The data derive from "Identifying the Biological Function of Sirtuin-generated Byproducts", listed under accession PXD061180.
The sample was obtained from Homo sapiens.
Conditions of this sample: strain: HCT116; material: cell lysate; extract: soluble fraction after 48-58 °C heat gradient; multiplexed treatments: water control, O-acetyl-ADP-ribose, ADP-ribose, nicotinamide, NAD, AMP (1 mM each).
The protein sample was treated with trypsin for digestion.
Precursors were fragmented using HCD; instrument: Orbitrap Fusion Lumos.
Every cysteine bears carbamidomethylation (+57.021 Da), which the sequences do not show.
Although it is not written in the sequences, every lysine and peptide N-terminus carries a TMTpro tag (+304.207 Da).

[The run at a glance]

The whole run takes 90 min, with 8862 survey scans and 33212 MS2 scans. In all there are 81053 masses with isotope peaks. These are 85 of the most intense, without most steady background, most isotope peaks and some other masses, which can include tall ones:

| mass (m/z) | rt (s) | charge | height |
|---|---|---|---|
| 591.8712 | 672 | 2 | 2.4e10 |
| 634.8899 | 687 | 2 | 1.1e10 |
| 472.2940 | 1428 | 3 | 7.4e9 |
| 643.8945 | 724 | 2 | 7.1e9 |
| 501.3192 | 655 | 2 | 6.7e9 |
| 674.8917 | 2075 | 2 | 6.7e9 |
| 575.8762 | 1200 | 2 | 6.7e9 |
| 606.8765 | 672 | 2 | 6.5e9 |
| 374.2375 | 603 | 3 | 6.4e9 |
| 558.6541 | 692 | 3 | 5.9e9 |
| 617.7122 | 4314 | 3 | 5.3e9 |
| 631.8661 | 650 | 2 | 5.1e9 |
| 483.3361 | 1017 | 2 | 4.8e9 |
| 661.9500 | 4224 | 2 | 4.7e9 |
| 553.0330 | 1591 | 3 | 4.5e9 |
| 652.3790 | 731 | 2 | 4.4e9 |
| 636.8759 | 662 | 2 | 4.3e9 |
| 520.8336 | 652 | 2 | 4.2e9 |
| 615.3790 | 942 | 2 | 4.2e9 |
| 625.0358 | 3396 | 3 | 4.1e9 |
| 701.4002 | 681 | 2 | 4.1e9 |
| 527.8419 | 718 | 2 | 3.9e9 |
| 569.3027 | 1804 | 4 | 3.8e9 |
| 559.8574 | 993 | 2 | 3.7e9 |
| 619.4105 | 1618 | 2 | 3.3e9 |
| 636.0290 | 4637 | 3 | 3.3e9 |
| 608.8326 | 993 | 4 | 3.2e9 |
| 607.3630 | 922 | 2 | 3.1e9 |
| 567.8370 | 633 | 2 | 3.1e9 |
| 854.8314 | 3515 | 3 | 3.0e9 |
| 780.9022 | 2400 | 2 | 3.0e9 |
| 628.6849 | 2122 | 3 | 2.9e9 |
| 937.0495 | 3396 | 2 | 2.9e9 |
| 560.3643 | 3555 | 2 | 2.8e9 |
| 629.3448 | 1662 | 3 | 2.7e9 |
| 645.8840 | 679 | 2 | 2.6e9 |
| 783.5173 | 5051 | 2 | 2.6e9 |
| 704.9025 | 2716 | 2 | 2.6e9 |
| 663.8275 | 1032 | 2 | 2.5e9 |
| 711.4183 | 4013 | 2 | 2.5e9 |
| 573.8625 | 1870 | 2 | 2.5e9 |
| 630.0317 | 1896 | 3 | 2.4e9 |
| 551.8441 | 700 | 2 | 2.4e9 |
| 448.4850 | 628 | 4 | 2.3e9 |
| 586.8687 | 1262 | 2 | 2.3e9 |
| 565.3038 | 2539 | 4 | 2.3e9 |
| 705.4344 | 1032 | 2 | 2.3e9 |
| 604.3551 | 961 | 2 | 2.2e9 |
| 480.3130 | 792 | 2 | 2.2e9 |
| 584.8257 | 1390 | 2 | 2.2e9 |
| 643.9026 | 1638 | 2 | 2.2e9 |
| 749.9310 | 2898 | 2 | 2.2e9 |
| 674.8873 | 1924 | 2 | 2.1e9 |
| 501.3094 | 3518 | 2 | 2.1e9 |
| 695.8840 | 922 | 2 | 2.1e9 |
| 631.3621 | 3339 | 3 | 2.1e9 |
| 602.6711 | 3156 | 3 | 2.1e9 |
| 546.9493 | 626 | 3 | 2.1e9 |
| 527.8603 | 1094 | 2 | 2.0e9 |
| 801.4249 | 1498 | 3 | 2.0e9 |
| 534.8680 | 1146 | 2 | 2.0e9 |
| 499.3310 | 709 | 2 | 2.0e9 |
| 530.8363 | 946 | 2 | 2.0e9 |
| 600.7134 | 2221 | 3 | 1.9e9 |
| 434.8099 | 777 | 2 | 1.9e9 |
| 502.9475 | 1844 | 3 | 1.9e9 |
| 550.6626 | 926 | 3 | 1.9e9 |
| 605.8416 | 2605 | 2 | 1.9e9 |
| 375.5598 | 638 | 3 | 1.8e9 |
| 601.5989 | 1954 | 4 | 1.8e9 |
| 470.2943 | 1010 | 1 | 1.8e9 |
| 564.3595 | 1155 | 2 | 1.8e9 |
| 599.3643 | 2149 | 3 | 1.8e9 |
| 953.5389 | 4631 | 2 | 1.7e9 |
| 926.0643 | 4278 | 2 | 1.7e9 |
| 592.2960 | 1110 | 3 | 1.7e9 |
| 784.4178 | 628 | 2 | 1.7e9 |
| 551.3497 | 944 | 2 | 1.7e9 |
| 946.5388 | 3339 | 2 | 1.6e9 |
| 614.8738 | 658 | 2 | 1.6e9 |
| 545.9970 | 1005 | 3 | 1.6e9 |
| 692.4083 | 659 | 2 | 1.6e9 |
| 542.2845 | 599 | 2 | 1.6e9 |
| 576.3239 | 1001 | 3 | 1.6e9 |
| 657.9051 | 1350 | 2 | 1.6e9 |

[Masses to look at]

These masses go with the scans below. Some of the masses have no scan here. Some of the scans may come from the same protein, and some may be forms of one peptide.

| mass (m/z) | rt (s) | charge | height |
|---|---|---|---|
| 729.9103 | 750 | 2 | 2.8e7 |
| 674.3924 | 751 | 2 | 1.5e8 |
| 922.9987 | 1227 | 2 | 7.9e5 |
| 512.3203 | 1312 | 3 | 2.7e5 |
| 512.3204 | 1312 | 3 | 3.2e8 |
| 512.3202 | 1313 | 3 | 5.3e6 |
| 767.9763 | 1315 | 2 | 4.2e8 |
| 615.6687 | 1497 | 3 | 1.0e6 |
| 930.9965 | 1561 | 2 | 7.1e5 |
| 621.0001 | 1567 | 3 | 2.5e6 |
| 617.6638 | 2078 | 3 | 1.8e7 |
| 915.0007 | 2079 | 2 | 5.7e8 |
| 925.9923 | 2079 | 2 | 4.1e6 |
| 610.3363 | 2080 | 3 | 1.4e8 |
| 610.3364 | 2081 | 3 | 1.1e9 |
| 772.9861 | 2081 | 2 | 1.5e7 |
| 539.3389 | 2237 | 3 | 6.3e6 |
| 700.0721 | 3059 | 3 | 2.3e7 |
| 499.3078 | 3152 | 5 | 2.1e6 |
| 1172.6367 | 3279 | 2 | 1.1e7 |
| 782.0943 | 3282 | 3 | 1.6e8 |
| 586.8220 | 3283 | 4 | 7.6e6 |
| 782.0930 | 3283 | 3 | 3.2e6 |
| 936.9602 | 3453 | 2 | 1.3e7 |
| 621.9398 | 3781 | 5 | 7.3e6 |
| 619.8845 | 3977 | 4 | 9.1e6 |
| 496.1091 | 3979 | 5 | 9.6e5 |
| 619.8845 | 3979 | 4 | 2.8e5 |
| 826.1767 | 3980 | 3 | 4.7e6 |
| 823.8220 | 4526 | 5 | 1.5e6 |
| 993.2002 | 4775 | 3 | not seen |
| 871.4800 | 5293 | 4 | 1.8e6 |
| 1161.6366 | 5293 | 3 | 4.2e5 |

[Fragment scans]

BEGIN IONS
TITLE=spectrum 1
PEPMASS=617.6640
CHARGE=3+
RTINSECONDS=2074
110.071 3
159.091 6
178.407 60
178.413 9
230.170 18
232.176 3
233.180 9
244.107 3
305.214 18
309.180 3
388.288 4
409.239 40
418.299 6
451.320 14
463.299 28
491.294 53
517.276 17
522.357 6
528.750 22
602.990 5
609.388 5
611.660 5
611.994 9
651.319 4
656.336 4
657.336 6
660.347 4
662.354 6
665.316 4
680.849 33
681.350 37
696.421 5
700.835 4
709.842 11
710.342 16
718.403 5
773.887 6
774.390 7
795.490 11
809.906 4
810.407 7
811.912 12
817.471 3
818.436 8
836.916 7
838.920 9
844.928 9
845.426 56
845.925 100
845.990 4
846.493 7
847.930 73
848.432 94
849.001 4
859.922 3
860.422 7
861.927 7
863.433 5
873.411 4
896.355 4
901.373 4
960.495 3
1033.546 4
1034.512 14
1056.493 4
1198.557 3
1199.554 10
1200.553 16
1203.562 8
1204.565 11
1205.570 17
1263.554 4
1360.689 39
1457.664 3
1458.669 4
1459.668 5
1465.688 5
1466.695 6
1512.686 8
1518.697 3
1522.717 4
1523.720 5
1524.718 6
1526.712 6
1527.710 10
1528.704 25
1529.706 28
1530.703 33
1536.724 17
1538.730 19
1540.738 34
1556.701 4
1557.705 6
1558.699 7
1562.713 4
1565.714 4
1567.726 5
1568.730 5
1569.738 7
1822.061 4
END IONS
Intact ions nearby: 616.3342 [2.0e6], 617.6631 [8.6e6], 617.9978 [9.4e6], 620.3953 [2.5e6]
Candidate: WPTETDVSSAK + a sodium ion in place of a proton (+21.982 Da) (site open)
Match confidence: 90%
Annotation: 451.320 y1; 522.357 y2; 609.388 y3; 696.421 y4; 795.490 y5; 1033.546 y7; 517.276 y7(2+); 1360.689 y10; 680.849 y10(2+); 491.294 b1; 818.436 b4; 1056.493 b6; 463.299 a1; 611.660 precursor-H2O(3+); 611.994 precursor-NH3(3+); 159.091 imm W; 305.214 tag ion; 681.350 y10(2+)+i

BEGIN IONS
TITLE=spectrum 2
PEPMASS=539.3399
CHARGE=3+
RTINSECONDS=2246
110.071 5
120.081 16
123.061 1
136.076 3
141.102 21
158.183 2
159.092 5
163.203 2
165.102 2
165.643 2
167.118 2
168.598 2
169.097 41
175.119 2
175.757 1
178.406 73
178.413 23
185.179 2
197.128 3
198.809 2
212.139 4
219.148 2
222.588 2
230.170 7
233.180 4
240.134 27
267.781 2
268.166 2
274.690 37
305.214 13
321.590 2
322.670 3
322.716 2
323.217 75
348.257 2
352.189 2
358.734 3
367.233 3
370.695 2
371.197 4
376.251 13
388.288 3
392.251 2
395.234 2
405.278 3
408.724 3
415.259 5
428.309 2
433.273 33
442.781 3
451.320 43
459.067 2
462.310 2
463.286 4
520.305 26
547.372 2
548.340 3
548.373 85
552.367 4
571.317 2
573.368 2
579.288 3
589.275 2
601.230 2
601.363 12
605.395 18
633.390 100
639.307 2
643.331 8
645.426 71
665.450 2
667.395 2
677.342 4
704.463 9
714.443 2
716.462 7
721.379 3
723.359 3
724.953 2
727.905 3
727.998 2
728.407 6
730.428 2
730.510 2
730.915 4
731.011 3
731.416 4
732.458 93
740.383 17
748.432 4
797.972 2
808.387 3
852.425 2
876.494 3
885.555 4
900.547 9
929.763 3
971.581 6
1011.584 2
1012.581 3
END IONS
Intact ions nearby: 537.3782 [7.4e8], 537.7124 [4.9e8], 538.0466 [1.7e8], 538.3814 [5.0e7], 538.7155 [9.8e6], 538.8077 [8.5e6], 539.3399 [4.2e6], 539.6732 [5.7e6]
Candidate: ASGLVPAAPPK
Match confidence: 99%
Annotation: 451.320 y1; 548.373 y2; 274.690 y2(2+); 645.426 y3; 323.217 y3(2+); 716.462 y4; 358.734 y4(2+); 442.781 y6(2+); 376.251 b1; 463.286 b2; 520.305 b3; 633.390 b4; 732.458 b5; 900.547 b7; 971.581 b8; 714.443 b5-H2O; 348.257 a1; 605.395 a4; 704.463 a5; 141.102 int. PA-CO; 169.097 int. PA; 197.128 int. VP; 240.134 int. PAA; 268.166 int. VPA; 367.233 int. GLVP; 305.214 tag ion

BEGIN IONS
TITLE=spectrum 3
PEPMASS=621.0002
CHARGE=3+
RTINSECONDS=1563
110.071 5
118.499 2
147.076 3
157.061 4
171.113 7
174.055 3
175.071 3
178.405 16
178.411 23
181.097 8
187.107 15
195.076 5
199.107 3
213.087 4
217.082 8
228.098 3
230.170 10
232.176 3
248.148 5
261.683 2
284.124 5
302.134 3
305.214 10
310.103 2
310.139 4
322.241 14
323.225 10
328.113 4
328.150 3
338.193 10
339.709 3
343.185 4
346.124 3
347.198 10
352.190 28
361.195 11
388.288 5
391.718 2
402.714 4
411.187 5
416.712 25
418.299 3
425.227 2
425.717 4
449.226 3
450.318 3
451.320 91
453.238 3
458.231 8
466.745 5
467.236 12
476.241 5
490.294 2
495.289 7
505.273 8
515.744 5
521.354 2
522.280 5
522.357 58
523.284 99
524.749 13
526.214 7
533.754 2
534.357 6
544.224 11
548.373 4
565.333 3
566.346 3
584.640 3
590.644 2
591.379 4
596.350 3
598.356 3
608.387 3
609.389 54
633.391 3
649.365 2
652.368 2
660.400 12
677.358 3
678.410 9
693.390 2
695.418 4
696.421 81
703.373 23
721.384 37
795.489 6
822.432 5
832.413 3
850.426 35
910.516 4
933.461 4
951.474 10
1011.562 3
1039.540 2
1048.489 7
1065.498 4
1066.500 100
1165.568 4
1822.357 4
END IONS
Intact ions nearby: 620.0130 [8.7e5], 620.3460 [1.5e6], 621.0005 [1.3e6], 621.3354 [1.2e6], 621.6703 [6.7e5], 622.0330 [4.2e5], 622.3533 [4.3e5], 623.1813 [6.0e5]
Relative to scan 1, this peptide measures about 10.01 Da heavier. The peaks in common include that scan's y1, y2, y3, y4 and y5. Moved by the same mass: scan 1's b6 to 1066.500.
Candidate: W[Dioxidation]PTETDVSSAK
Match confidence: 90%
Annotation: 451.320 y1; 522.357 y2; 261.683 y2(2+); 609.389 y3; 696.421 y4; 795.489 y5; 910.516 y6; 1011.562 y7; 523.284 b1; 721.384 b3; 850.426 b4; 951.474 b5; 1066.500 b6; 1165.568 b7; 591.379 y3-H2O; 678.410 y4-H2O; 339.709 y4-H2O(2+); 703.373 b3-H2O; 832.413 b4-H2O; 933.461 b5-H2O; 1048.489 b6-H2O; 495.289 a1; 693.390 a3; 822.432 a4; 147.076 int. SS-CO; 157.061 int. SS-H2O; 171.113 int. PT-CO; 175.071 int. SS; 181.097 int. PT-H2O; 187.107 int. VS; 199.107 int. PT; 217.082 int. TD; 284.124 int. DVS-H2O; 302.134 int. DVS; 310.139 int. PTE-H2O; 328.113 int. ETD-H2O; 328.150 int. PTE; 346.124 int. ETD; 544.224 int. PTETD; 305.214 tag ion

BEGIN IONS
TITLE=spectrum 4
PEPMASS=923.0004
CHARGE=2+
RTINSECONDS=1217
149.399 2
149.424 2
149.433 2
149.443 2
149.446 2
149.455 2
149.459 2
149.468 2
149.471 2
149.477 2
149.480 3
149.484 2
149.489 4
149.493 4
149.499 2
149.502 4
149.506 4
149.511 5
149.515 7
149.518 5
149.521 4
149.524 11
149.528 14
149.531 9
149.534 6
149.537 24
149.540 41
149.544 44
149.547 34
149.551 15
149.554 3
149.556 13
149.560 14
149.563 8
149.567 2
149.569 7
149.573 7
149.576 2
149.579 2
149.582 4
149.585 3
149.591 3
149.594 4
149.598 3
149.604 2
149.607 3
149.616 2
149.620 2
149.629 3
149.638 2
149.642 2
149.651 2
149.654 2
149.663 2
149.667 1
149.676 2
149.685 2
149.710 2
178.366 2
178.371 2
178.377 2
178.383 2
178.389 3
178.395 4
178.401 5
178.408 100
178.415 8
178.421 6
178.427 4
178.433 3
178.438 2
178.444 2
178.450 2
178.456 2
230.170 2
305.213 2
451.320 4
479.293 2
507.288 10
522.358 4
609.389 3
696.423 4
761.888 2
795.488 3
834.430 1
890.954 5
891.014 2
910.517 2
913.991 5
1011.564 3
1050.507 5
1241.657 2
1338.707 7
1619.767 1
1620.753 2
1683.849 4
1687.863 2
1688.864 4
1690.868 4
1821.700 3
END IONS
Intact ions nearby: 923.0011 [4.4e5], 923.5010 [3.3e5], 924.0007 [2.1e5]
Candidate: W[Oxidation]PTETDVSSAK
Match confidence: 40%
Annotation: 451.320 y1; 522.358 y2; 609.389 y3; 696.423 y4; 795.488 y5; 910.517 y6; 1011.564 y7; 1241.657 y9; 1338.707 y10; 507.288 b1; 834.430 b4; 1050.507 b6; 479.293 a1; 913.991 precursor-H2O(2+); 305.213 tag ion

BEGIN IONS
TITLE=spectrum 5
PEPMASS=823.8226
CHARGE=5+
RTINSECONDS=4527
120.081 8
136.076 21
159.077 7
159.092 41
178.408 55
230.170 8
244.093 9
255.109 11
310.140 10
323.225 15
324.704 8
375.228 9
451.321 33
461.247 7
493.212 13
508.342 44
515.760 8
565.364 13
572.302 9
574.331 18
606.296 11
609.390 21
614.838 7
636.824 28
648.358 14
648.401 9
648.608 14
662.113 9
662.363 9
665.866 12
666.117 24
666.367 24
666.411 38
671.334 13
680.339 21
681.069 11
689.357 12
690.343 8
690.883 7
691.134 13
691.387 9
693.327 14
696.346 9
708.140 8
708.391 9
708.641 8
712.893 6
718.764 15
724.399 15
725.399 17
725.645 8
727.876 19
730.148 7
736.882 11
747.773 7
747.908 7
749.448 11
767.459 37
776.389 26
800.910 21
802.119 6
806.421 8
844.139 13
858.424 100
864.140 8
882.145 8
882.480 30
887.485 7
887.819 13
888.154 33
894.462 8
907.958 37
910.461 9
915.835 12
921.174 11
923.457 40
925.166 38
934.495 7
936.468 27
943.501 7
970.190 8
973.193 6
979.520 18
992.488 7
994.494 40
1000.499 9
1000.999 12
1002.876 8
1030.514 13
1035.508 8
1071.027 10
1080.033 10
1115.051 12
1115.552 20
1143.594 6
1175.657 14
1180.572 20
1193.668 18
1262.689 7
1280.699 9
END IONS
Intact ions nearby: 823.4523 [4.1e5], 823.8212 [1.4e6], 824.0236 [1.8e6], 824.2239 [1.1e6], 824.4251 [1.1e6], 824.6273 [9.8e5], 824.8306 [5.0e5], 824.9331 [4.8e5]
Candidate: GISEDSHLESLQDVGQSAAPTFM[Oxidation]ISPETVTGTGK isolated at M+1
Match confidence: 95%
Annotation: 451.321 y1; 508.342 y2; 609.390 y3; 666.411 y4; 767.459 y5; 1193.668 y9; 1280.699 y10; 943.501 y15(2+); 806.421 b5; 1030.514 b7; 515.760 b7(2+); 1143.594 b8; 572.302 b8(2+); 636.824 b9(2+); 680.339 b10(2+); 736.882 b11(2+); 800.910 b12(2+); 858.424 b13(2+); 907.958 b14(2+); 936.468 b15(2+); 1000.499 b16(2+); 1115.051 b19(2+); 648.401 y4-H2O; 324.704 y4-H2O(2+); 749.448 y5-H2O; 375.228 y5-H2O(2+); 1175.657 y9-H2O; 1262.689 y10-H2O; 934.495 y15-H2O(2+); 671.334 b10-H2O(2+); 727.876 b11-H2O(2+); 1035.508 b17-NH3(2+); 1071.027 b18-NH3(2+); 159.077 int. SA; 244.093 int. QD; 493.212 int. PTFM[Oxidation]; 606.296 int. PTFM[Oxidation]I; 693.327 int. PTFM[Oxidation]IS; 120.081 imm F; 1000.999 b16(2+)+i; 1115.552 b19(2+)+i

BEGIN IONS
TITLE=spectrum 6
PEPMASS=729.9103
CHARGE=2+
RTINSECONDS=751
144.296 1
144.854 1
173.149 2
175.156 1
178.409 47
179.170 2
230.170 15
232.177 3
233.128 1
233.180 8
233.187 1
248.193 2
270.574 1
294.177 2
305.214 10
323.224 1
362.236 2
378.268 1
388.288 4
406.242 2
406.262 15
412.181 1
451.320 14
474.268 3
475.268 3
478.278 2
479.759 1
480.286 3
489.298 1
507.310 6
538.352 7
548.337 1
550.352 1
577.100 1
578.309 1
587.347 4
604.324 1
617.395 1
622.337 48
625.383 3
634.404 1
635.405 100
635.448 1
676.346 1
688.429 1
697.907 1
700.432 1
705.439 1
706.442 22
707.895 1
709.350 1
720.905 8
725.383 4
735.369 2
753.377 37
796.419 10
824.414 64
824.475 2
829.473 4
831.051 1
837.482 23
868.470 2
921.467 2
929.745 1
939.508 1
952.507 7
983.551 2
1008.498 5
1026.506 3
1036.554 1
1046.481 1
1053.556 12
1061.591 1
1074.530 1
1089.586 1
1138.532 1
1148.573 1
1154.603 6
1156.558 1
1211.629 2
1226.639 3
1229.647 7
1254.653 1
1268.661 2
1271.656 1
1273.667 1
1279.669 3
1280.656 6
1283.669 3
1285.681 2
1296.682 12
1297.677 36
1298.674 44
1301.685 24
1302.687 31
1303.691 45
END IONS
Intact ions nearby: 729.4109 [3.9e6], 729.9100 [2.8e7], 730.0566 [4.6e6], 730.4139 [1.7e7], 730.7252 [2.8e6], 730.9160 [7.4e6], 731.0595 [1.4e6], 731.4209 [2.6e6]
Candidate: TTDMAPSK
Match confidence: 99%
Annotation: 451.320 y1; 538.352 y2; 635.405 y3; 706.442 y4; 837.482 y5; 952.507 y6; 1053.556 y7; 406.262 b1; 507.310 b2; 622.337 b3; 753.377 b4; 824.414 b5; 921.467 b6; 1008.498 b7; 617.395 y3-H2O; 688.429 y4-H2O; 489.298 b2-H2O; 604.324 b3-H2O; 735.369 b4-H2O; 378.268 a1; 725.383 a4; 796.419 a5; 720.905 precursor-H2O(2+); 305.214 tag ion

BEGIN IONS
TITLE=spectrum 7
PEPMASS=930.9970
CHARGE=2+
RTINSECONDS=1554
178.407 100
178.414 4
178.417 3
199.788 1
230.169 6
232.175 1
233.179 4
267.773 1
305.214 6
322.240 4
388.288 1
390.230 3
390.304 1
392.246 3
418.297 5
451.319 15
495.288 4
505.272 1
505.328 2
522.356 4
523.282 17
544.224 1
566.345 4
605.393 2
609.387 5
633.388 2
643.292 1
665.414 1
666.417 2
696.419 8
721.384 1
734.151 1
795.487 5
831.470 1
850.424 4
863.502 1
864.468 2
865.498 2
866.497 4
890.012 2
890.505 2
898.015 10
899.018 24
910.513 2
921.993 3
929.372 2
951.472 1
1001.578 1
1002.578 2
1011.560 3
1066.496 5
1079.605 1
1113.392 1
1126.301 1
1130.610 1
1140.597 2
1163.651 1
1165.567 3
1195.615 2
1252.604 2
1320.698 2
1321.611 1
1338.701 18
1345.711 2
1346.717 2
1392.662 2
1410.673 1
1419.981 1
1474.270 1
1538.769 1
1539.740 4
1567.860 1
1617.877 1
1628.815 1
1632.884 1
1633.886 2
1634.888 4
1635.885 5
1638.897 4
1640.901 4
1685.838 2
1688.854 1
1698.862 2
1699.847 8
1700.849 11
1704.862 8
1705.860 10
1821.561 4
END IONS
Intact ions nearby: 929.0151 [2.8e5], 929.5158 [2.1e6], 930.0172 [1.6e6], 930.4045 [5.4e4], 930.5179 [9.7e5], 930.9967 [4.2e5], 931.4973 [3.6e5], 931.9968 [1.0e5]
Same neutral mass as scan 3, at another charge and at about the same time. Shared peaks include scan 3's b7, y1, y2, y3, y4, y5, y6 and y7.
Candidate: W[Dioxidation]PTETDVSSAK
Match confidence: 90%
Annotation: 451.319 y1; 522.356 y2; 609.387 y3; 696.419 y4; 795.487 y5; 910.513 y6; 1011.560 y7; 1140.597 y8; 1338.701 y10; 523.282 b1; 721.384 b3; 850.424 b4; 951.472 b5; 1066.496 b6; 1165.567 b7; 1252.604 b8; 1410.673 b10; 505.328 y2-NH3; 1320.698 y10-H2O; 1321.611 b9-H2O; 1392.662 b10-H2O; 495.288 a1; 921.993 precursor-H2O(2+); 544.224 int. PTETD; 643.292 int. PTETDV; 305.214 tag ion

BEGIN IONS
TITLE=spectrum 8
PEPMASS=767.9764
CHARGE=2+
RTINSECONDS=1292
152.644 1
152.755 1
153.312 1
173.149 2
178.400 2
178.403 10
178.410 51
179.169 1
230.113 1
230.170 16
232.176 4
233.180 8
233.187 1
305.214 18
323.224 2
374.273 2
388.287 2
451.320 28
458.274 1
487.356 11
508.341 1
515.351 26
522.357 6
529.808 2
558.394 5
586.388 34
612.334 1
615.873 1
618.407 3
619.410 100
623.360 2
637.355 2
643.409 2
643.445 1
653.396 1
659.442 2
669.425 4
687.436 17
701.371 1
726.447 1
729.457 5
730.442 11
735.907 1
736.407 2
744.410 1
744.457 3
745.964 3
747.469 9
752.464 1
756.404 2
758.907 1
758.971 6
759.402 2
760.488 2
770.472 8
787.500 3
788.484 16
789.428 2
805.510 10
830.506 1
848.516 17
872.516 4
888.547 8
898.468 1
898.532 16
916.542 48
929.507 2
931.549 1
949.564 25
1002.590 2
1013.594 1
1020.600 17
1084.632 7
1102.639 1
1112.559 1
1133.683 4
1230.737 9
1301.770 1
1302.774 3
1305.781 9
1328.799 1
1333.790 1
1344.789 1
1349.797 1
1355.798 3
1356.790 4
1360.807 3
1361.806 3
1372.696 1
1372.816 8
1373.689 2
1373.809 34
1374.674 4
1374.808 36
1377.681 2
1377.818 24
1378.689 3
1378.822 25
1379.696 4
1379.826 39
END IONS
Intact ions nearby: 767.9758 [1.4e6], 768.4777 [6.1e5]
Candidate: PLATTQPAK
Match confidence: 99%
Annotation: 451.320 y1; 522.357 y2; 619.410 y3; 747.469 y4; 848.516 y5; 949.564 y6; 1020.600 y7; 1133.683 y8; 515.351 b2; 586.388 b3; 687.436 b4; 788.484 b5; 916.542 b6; 1013.594 b7; 1084.632 b8; 729.457 y4-H2O; 730.442 y4-NH3; 830.506 y5-H2O; 931.549 y6-H2O; 1002.590 y7-H2O; 669.425 b4-H2O; 770.472 b5-H2O; 898.532 b6-H2O; 374.273 a1; 487.356 a2; 558.394 a3; 659.442 a4; 760.488 a5; 888.547 a6; 758.971 precursor-H2O(2+); 230.113 int. TQ; 305.214 tag ion

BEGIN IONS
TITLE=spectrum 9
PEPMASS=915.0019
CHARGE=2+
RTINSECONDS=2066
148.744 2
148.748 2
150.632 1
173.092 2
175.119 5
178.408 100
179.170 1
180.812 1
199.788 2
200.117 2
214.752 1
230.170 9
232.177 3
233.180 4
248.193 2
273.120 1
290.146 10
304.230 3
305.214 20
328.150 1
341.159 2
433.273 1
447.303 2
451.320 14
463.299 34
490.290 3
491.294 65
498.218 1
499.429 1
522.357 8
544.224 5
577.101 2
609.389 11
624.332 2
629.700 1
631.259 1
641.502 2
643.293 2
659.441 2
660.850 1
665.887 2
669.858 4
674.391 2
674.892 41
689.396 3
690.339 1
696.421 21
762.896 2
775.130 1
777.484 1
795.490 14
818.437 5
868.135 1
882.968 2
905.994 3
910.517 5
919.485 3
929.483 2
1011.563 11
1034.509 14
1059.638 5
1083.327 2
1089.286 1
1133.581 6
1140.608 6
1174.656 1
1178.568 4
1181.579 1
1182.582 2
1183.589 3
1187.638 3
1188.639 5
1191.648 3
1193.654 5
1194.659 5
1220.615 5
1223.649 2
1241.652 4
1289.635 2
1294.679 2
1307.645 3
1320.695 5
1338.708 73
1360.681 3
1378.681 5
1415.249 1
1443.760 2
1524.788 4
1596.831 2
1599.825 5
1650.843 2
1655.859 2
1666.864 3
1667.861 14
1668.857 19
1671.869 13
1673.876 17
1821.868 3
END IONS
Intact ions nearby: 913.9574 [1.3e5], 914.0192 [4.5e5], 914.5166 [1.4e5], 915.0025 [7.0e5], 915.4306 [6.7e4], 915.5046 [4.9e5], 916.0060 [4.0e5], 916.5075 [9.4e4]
Against scan 1, this peptide measures about 21.98 Da lighter. Shared peaks include that scan's b1, b4, y1, y2, y3, y4 and y5. Shifted by that mass, divided by the ion's charge: scan 1's b6 to 1034.509, y7 to 1011.563, y10 to 1338.708, y10(2+) to 669.858.
Candidate: WPTETDVSSAK
Match confidence: 99%
Annotation: 451.320 y1; 522.357 y2; 609.389 y3; 696.421 y4; 795.490 y5; 910.517 y6; 1011.563 y7; 1140.608 y8; 1241.652 y9; 1338.708 y10; 669.858 y10(2+); 491.294 b1; 689.396 b3; 818.437 b4; 919.485 b5; 1034.509 b6; 1133.581 b7; 1220.615 b8; 1307.645 b9; 1378.681 b10; 777.484 y5-H2O; 1223.649 y9-H2O; 1320.695 y10-H2O; 660.850 y10-H2O(2+); 1289.635 b9-H2O; 1360.681 b10-H2O; 463.299 a1; 905.994 precursor-H2O(2+); 328.150 int. PTE; 544.224 int. PTETD; 643.293 int. PTETDV; 305.214 tag ion

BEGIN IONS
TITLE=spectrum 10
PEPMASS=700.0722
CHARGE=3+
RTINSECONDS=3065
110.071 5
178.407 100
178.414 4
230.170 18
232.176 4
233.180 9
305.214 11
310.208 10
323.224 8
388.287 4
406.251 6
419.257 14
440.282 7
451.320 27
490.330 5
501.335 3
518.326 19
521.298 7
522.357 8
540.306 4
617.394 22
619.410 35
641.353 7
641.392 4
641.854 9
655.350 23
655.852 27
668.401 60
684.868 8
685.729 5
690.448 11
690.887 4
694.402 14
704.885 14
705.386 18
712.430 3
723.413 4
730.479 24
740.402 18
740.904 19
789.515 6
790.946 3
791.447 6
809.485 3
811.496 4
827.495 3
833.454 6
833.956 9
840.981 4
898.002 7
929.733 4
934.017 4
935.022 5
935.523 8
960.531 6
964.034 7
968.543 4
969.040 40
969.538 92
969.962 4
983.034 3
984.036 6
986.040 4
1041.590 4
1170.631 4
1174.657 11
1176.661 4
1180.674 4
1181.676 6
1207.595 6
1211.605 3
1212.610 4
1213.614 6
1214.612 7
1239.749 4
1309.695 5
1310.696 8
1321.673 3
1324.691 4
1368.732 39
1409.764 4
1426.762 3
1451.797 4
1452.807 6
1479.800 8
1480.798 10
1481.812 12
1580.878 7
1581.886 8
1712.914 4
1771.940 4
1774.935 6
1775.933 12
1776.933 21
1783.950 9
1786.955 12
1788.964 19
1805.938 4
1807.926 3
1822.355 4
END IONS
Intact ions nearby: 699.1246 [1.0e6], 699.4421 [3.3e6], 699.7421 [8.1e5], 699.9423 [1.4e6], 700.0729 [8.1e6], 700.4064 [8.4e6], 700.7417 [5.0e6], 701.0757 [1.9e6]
Candidate: NVVLPTETEVAPAK, carrying a sodium ion in place of a proton (+21.982 Da) at an undetermined site
Match confidence: 90%
Annotation: 451.320 y1; 522.357 y2; 619.410 y3; 310.208 y3(2+); 690.448 y4; 789.515 y5; 1041.590 y7; 521.298 y7(2+); 1170.631 y8; 1368.732 y10; 684.868 y10(2+); 1481.812 y11; 1580.878 y12; 790.946 y12(2+); 419.257 b1; 518.326 b2; 617.394 b3; 730.479 b4; 1309.695 b9; 1479.800 b11; 490.330 a2; 1451.797 a11; 694.402 precursor-NH3(3+); 305.214 tag ion; 791.447 y12(2+)+i; 1452.807 a11+i; 1480.798 b11+i; 1581.886 y12+i

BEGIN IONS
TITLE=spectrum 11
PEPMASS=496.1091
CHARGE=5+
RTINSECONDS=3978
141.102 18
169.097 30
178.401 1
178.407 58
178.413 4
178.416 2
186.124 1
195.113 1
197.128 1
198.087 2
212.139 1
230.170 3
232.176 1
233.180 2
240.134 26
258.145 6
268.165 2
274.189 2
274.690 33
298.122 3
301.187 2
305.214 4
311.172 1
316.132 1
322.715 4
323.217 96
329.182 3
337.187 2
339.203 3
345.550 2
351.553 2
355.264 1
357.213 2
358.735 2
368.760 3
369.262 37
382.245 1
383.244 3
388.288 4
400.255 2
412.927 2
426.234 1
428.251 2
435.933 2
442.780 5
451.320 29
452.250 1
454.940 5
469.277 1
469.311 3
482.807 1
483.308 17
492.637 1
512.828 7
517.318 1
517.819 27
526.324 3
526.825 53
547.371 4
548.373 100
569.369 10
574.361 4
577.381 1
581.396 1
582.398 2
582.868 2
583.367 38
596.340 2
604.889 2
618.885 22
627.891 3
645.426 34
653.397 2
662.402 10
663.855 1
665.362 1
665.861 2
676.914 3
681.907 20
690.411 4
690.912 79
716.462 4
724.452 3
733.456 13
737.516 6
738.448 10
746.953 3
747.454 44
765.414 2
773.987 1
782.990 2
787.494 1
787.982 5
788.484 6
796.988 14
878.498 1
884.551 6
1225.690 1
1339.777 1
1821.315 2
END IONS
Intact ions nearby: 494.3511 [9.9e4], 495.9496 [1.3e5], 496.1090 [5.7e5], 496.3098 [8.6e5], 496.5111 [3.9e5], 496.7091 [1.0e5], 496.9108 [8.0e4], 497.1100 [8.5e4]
Against scan 2, the neutral mass is about 860.51 Da heavier. The peaks in common include scan 2's y1, y2, y2(2+), y3, y3(2+), y4, y4(2+) and y6(2+).
Candidate: KPMSLASGLVPAAPPK
Match confidence: 99%
Annotation: 451.320 y1; 548.373 y2; 274.690 y2(2+); 645.426 y3; 323.217 y3(2+); 716.462 y4; 358.735 y4(2+); 787.494 y5; 884.551 y6; 442.780 y6(2+); 737.516 b1; 369.262 b1(2+); 483.308 b3(2+); 526.825 b4(2+); 583.367 b5(2+); 618.885 b6(2+); 662.402 b7(2+); 690.912 b8(2+); 747.454 b9(2+); 796.988 b10(2+); 517.819 b4-H2O(2+); 574.361 b5-H2O(2+); 653.397 b7-H2O(2+); 681.907 b8-H2O(2+); 738.448 b9-H2O(2+); 787.982 b10-H2O(2+); 141.102 int. PA-CO; 169.097 int. PA; 195.113 int. PP; 197.128 int. VP; 240.134 int. PAA; 258.145 int. SGL; 268.165 int. VPA; 298.122 int. PMS-H2O; 316.132 int. PMS; 329.182 int. LASG; 337.187 int. PAAP; 339.203 int. VPAA; 357.213 int. SGLV; 305.214 tag ion; 788.484 b10-H2O(2+)+i

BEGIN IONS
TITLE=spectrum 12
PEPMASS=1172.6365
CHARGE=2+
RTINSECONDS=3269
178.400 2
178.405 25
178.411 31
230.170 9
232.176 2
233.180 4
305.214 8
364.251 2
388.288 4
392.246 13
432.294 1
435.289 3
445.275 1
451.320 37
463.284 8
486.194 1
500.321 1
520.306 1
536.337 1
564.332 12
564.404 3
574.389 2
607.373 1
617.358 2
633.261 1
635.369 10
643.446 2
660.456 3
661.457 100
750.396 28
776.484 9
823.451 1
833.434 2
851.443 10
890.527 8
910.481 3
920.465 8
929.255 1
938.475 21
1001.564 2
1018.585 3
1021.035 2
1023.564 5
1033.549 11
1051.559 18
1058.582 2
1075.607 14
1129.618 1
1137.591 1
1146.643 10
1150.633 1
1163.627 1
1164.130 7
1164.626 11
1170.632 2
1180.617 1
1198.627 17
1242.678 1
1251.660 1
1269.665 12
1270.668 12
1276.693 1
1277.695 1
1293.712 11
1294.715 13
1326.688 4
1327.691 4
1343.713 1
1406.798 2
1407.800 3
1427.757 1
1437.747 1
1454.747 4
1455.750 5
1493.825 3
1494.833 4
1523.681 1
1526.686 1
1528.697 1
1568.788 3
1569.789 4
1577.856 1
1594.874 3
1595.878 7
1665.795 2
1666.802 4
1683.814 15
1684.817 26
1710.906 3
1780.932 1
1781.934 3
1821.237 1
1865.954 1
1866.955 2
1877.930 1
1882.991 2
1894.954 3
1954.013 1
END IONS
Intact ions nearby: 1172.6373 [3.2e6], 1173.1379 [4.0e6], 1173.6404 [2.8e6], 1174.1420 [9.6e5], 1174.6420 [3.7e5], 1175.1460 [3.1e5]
Candidate: SATADTSIFAGQNDPLK
Match confidence: 99%
Annotation: 451.320 y1; 564.404 y2; 661.457 y3; 776.484 y4; 890.527 y5; 1018.585 y6; 1075.607 y7; 1146.643 y8; 1293.712 y9; 1406.798 y10; 1493.825 y11; 1594.874 y12; 1780.932 y14; 392.246 b1; 463.284 b2; 564.332 b3; 635.369 b4; 750.396 b5; 851.443 b6; 938.475 b7; 1051.559 b8; 1198.627 b9; 1269.665 b10; 1326.688 b11; 1454.747 b12; 1568.788 b13; 1683.814 b14; 643.446 y3-H2O; 1001.564 y6-NH3; 1058.582 y7-NH3; 1129.618 y8-NH3; 1276.693 y9-NH3; 1577.856 y12-NH3; 445.275 b2-H2O; 617.358 b4-H2O; 833.434 b6-H2O; 920.465 b7-H2O; 1033.549 b8-H2O; 1180.617 b9-H2O; 1251.660 b10-H2O; 1665.795 b14-H2O; 1666.802 b14-NH3; 364.251 a1; 435.289 a2; 536.337 a3; 607.373 a4; 823.451 a6; 910.481 a7; 1023.564 a8; 1170.632 a9; 1163.627 precursor-H2O(2+); 1164.130 precursor-NH3(2+); 305.214 tag ion; 1164.626 precursor-NH3(2+)+i; 1270.668 b10+i; 1277.695 y9-NH3+i; 1294.715 y9+i; 1327.691 b11+i; 1407.800 y10+i; 1455.750 b12+i; 1494.833 y11+i; 1569.789 b13+i; 1684.817 b14+i

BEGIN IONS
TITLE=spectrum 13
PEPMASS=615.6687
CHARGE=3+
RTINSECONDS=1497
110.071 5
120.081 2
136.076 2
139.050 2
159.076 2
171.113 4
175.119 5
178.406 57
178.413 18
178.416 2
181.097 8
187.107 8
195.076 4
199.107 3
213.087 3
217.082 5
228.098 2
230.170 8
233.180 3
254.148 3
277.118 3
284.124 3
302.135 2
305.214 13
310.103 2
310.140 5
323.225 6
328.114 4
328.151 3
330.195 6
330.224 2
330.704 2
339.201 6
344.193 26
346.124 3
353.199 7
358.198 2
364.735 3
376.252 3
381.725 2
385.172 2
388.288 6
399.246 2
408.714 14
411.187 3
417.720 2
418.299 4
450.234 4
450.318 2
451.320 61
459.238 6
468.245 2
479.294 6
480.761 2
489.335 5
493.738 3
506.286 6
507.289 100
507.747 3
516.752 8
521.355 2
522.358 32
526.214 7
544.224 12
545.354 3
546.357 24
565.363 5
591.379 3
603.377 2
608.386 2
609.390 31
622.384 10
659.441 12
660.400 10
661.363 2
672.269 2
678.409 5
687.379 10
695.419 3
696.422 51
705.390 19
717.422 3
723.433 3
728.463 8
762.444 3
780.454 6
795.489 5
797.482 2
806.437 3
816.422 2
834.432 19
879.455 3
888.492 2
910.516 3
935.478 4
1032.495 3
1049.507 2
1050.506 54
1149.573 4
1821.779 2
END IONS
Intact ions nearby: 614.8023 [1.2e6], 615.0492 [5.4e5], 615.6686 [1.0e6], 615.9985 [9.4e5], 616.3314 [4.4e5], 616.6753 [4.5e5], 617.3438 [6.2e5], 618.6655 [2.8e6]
Relative to scan 9, the neutral mass is about 16.00 Da heavier. Shared peaks include scan 9's y1, y2, y3, y4, y5 and y6. Shifted by that mass: scan 9's b1 to 507.289, b3 to 705.390, b4 to 834.432, b5 to 935.478, b6 to 1050.506.
Candidate: W[Oxidation]PTETDVSSAK
Match confidence: 90%
Annotation: 451.320 y1; 522.358 y2; 609.390 y3; 696.422 y4; 795.489 y5; 910.516 y6; 506.286 y7(2+); 507.289 b1; 705.390 b3; 834.432 b4; 935.478 b5; 1050.506 b6; 1149.573 b7; 591.379 y3-H2O; 678.409 y4-H2O; 687.379 b3-H2O; 816.422 b4-H2O; 1032.495 b6-H2O; 479.294 a1; 806.437 a4; 159.076 int. SA; 171.113 int. PT-CO; 181.097 int. PT-H2O; 187.107 int. VS; 199.107 int. PT; 217.082 int. TD; 284.124 int. DVS-H2O; 302.135 int. DVS; 310.140 int. PTE-H2O; 328.114 int. ETD-H2O; 328.151 int. PTE; 346.124 int. ETD; 544.224 int. PTETD; 305.214 tag ion

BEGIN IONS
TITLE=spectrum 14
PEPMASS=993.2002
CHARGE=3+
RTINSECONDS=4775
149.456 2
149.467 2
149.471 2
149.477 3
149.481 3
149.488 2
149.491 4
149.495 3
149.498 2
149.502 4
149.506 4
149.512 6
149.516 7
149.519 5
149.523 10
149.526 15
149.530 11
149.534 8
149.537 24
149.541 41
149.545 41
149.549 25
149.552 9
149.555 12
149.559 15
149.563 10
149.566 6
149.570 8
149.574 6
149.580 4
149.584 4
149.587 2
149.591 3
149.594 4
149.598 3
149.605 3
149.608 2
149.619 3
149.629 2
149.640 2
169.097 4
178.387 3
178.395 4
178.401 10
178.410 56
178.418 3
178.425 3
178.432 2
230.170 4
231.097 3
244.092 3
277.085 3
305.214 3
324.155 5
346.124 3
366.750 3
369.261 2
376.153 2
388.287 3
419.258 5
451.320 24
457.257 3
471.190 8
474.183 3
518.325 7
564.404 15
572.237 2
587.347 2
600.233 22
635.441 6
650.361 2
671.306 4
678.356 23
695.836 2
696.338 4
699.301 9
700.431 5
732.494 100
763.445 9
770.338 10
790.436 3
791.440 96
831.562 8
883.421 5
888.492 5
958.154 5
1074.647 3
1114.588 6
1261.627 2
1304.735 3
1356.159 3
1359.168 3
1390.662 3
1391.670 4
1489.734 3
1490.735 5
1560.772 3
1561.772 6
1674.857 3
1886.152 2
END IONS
Candidate: NVCLPPEM[Oxidation]EVALTEDQVPALK
Match confidence: 99%
Annotation: 451.320 y1; 564.404 y2; 635.441 y3; 732.494 y4; 366.750 y4(2+); 831.562 y5; 1074.647 y7; 1304.735 y9; 419.258 b1; 518.325 b2; 678.356 b3; 791.440 b4; 888.492 b5; 1114.588 b7; 1261.627 b8; 1390.662 b9; 1489.734 b10; 1560.772 b11; 650.361 a3; 763.445 a4; 324.155 int. PPE; 346.124 int. TED; 376.153 int. M[Oxidation]EV; 471.190 int. PPEM[Oxidation]; 474.183 int. TEDQ; 600.233 int. PPEM[Oxidation]E; 699.301 int. PPEM[Oxidation]EV; 305.214 tag ion; 1391.670 b9+i

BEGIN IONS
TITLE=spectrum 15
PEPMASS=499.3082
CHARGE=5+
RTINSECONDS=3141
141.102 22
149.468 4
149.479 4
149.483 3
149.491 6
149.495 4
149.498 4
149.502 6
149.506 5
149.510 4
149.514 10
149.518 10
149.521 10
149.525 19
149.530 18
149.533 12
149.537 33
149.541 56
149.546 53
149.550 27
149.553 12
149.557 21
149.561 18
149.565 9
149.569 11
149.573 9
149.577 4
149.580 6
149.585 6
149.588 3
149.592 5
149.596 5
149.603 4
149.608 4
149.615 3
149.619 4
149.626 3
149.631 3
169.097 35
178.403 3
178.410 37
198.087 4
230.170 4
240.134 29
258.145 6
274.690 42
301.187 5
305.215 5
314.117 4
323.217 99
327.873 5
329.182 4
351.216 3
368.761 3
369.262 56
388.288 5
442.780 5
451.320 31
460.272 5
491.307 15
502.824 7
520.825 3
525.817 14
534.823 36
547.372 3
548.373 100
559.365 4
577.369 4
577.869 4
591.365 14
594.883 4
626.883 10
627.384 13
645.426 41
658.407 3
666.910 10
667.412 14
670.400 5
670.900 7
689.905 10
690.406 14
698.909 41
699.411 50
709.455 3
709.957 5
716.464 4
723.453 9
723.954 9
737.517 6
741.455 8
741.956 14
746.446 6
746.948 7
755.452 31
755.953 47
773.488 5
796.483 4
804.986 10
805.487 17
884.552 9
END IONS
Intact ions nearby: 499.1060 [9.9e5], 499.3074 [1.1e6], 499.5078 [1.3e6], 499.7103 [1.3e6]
Compared with scan 11, this peptide measures about 16.00 Da heavier. The peaks in common include that scan's y1, y2, y2(2+), y3, y3(2+), y4, y6 and y6(2+). Shifted by that mass, divided by the ion's charge: that scan's b3(2+) to 491.307, b4(2+) to 534.823, b5(2+) to 591.365, b6(2+) to 626.883, b7(2+) to 670.400.
Candidate: KPM[Oxidation]SLASGLVPAAPPK
Match confidence: 99%
Annotation: 451.320 y1; 548.373 y2; 274.690 y2(2+); 645.426 y3; 323.217 y3(2+); 716.464 y4; 884.552 y6; 442.780 y6(2+); 577.369 y9(2+); 737.517 b1; 369.262 b1(2+); 491.307 b3(2+); 534.823 b4(2+); 591.365 b5(2+); 626.883 b6(2+); 670.400 b7(2+); 698.909 b8(2+); 755.452 b9(2+); 804.986 b10(2+); 525.817 b4-H2O(2+); 689.905 b8-H2O(2+); 746.446 b9-H2O(2+); 141.102 int. PA-CO; 169.097 int. PA; 240.134 int. PAA; 258.145 int. SGL; 329.182 int. LASG; 305.215 tag ion; 577.869 y9(2+)+i; 627.384 b6(2+)+i; 670.900 b7(2+)+i; 690.406 b8-H2O(2+)+i; 699.411 b8(2+)+i; 746.948 b9-H2O(2+)+i; 755.953 b9(2+)+i; 805.487 b10(2+)+i

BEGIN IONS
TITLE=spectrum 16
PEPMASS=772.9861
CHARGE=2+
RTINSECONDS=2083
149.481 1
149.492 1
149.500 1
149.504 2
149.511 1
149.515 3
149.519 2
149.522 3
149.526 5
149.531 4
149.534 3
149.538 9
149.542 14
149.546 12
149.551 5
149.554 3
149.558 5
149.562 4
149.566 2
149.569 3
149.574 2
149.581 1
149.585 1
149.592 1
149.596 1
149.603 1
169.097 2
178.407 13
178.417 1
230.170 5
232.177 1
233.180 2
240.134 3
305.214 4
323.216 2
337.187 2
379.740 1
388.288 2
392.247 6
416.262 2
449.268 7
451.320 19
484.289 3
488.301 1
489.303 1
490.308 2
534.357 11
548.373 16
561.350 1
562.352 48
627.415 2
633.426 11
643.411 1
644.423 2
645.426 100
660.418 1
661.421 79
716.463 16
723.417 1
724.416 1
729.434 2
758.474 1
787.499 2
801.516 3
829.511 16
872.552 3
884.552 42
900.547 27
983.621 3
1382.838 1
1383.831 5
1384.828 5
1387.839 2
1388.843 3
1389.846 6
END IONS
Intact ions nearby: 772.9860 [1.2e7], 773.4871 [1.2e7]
Relative to scan 2, the neutral mass is about 71.04 Da lighter. The peaks in common include that scan's y1, y2, y3 and y4. Shifted by that mass: scan 2's b2 to 392.247 (b1 here), b3 to 449.268 (b2 here), b4 to 562.352 (b3 here), b5 to 661.421 (b4 here), b7 to 829.511 (b6 here).
Candidate: SGLVPAAPPK
Match confidence: 99%
Annotation: 451.320 y1; 548.373 y2; 645.426 y3; 716.463 y4; 787.499 y5; 884.552 y6; 983.621 y7; 392.247 b1; 449.268 b2; 562.352 b3; 661.421 b4; 758.474 b5; 829.511 b6; 900.547 b7; 627.415 y3-H2O; 643.411 b4-H2O; 534.357 a3; 633.426 a4; 801.516 a6; 872.552 a7; 169.097 int. PA; 240.134 int. PAA; 337.187 int. PAAP; 305.214 tag ion

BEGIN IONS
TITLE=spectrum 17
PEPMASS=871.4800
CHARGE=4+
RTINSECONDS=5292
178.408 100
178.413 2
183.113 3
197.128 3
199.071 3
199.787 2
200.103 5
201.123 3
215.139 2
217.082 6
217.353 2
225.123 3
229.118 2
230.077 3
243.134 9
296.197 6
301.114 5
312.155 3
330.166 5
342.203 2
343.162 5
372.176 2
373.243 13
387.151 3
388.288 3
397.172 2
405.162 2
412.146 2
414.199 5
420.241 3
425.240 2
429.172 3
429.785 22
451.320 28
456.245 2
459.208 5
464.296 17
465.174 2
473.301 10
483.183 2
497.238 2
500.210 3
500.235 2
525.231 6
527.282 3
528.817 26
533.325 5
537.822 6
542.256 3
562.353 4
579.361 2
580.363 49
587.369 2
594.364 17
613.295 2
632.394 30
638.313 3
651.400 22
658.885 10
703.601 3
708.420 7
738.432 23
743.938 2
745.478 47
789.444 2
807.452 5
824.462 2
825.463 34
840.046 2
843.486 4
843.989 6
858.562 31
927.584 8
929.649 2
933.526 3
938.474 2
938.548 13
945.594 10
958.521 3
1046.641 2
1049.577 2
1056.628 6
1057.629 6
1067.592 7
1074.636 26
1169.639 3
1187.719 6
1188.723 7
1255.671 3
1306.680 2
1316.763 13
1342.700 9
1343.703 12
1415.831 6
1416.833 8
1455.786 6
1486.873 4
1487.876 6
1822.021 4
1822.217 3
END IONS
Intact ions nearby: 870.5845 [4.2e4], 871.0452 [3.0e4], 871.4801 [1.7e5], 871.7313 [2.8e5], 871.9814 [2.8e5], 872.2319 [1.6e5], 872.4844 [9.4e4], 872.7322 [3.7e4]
Candidate: DLVLLSEIEVAQANDIISSTEISSAEK
Match confidence: 99%
Annotation: 451.320 y1; 580.363 y2; 651.400 y3; 738.432 y4; 825.463 y5; 938.548 y6; 1067.592 y7; 1255.671 y9; 1342.700 y10; 1455.786 y11; 420.241 b1; 533.325 b2; 632.394 b3; 745.478 b4; 858.562 b5; 945.594 b6; 1074.636 b7; 1187.719 b8; 1316.763 b9; 1415.831 b10; 1486.873 b11; 562.353 y2-H2O; 807.452 y5-H2O; 1049.577 y7-H2O; 927.584 b6-H2O; 1056.628 b7-H2O; 1046.641 a7; 183.113 int. LS-H2O; 199.071 int. SE-H2O; 200.103 int. AQ; 201.123 int. LS; 215.139 int. EI-CO; 217.082 int. SE; 225.123 int. EI-H2O; 229.118 int. EV; 230.077 int. ND; 243.134 int. EI; 301.114 int. AND; 312.155 int. LSE-H2O; 330.166 int. LSE; 342.203 int. IEV; 343.162 int. NDI; 372.176 int. EIE; 405.162 int. SSTE; 414.199 int. ANDI; 429.172 int. QAND; 456.245 int. NDII; 459.208 int. SEIE; 1057.629 b7-H2O+i; 1188.723 b8+i; 1343.703 y10+i; 1416.833 b10+i; 1487.876 b11+i

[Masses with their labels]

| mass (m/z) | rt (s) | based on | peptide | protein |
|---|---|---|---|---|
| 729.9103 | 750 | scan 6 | TTDMAPSK | MAP4 |
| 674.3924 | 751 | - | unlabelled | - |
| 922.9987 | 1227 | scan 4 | W[Oxidation]PTETDVSSAK (only a guess) | MAP4, if the peptide is right |
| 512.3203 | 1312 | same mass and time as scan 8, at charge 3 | PLATTQPAK | MAP4 |
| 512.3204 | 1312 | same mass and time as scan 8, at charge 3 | PLATTQPAK | MAP4 |
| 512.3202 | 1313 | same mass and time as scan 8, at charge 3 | PLATTQPAK | MAP4 |
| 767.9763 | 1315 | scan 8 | PLATTQPAK | MAP4 |
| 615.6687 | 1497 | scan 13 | W[Oxidation]PTETDVSSAK | MAP4 |
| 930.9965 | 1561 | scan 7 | W[Dioxidation]PTETDVSSAK | MAP4 |
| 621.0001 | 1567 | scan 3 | W[Dioxidation]PTETDVSSAK | MAP4 |
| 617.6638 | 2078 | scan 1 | WPTETDVSSAK, carrying a sodium ion in place of a proton (+21.982 Da) at an undetermined site | MAP4 |
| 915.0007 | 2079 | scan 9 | WPTETDVSSAK | MAP4 |
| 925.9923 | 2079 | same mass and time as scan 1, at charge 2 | WPTETDVSSAK plus a sodium ion in place of a proton (+21.982 Da), site not determined | MAP4 |
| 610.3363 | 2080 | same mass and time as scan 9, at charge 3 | WPTETDVSSAK | MAP4 |
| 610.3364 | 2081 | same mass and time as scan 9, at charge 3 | WPTETDVSSAK | MAP4 |
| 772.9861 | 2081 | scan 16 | SGLVPAAPPK | MAP4 |
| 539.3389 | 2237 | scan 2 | ASGLVPAAPPK | MAP4 |
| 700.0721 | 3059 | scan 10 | NVVLPTETEVAPAK, carrying a sodium ion in place of a proton (+21.982 Da) at an undetermined site | MAP4 |
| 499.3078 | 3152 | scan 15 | KPM[Oxidation]SLASGLVPAAPPK | MAP4 |
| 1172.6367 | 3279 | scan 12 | SATADTSIFAGQNDPLK | MAP4 |
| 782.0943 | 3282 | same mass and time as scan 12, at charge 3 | SATADTSIFAGQNDPLK | MAP4 |
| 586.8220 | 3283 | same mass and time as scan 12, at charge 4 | SATADTSIFAGQNDPLK | MAP4 |
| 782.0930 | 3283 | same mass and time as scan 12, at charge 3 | SATADTSIFAGQNDPLK | MAP4 |
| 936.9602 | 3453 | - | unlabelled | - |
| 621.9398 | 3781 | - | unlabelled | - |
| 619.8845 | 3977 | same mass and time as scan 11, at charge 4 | KPMSLASGLVPAAPPK | MAP4 |
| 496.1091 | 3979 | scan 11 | KPMSLASGLVPAAPPK | MAP4 |
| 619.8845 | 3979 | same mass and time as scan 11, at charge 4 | KPMSLASGLVPAAPPK | MAP4 |
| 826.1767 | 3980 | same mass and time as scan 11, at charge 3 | KPMSLASGLVPAAPPK | MAP4 |
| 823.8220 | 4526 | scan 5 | GISEDSHLESLQDVGQSAAPTFM[Oxidation]ISPETVTGTGK isolated at M+1 | MAP4 |
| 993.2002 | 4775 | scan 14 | NVCLPPEM[Oxidation]EVALTEDQVPALK | MAP4 |
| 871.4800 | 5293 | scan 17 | DLVLLSEIEVAQANDIISSTEISSAEK | MAP4 |
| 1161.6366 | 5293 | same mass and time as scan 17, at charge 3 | DLVLLSEIEVAQANDIISSTEISSAEK | MAP4 |

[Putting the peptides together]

- Scans 1, 2, 3, 5, 6, 7, 8, 9, 10, 11, 12, 13, 14, 15, 16 and 17: 11 peptides of Microtubule-associated protein 4 (MAP4, P27816). These scans cover residues 157-173, 247-254, 322-346, 409-435, 533-553, 600-633, 703-711 and 739-754 of its 1152 residues. Scan 4 may belong here too.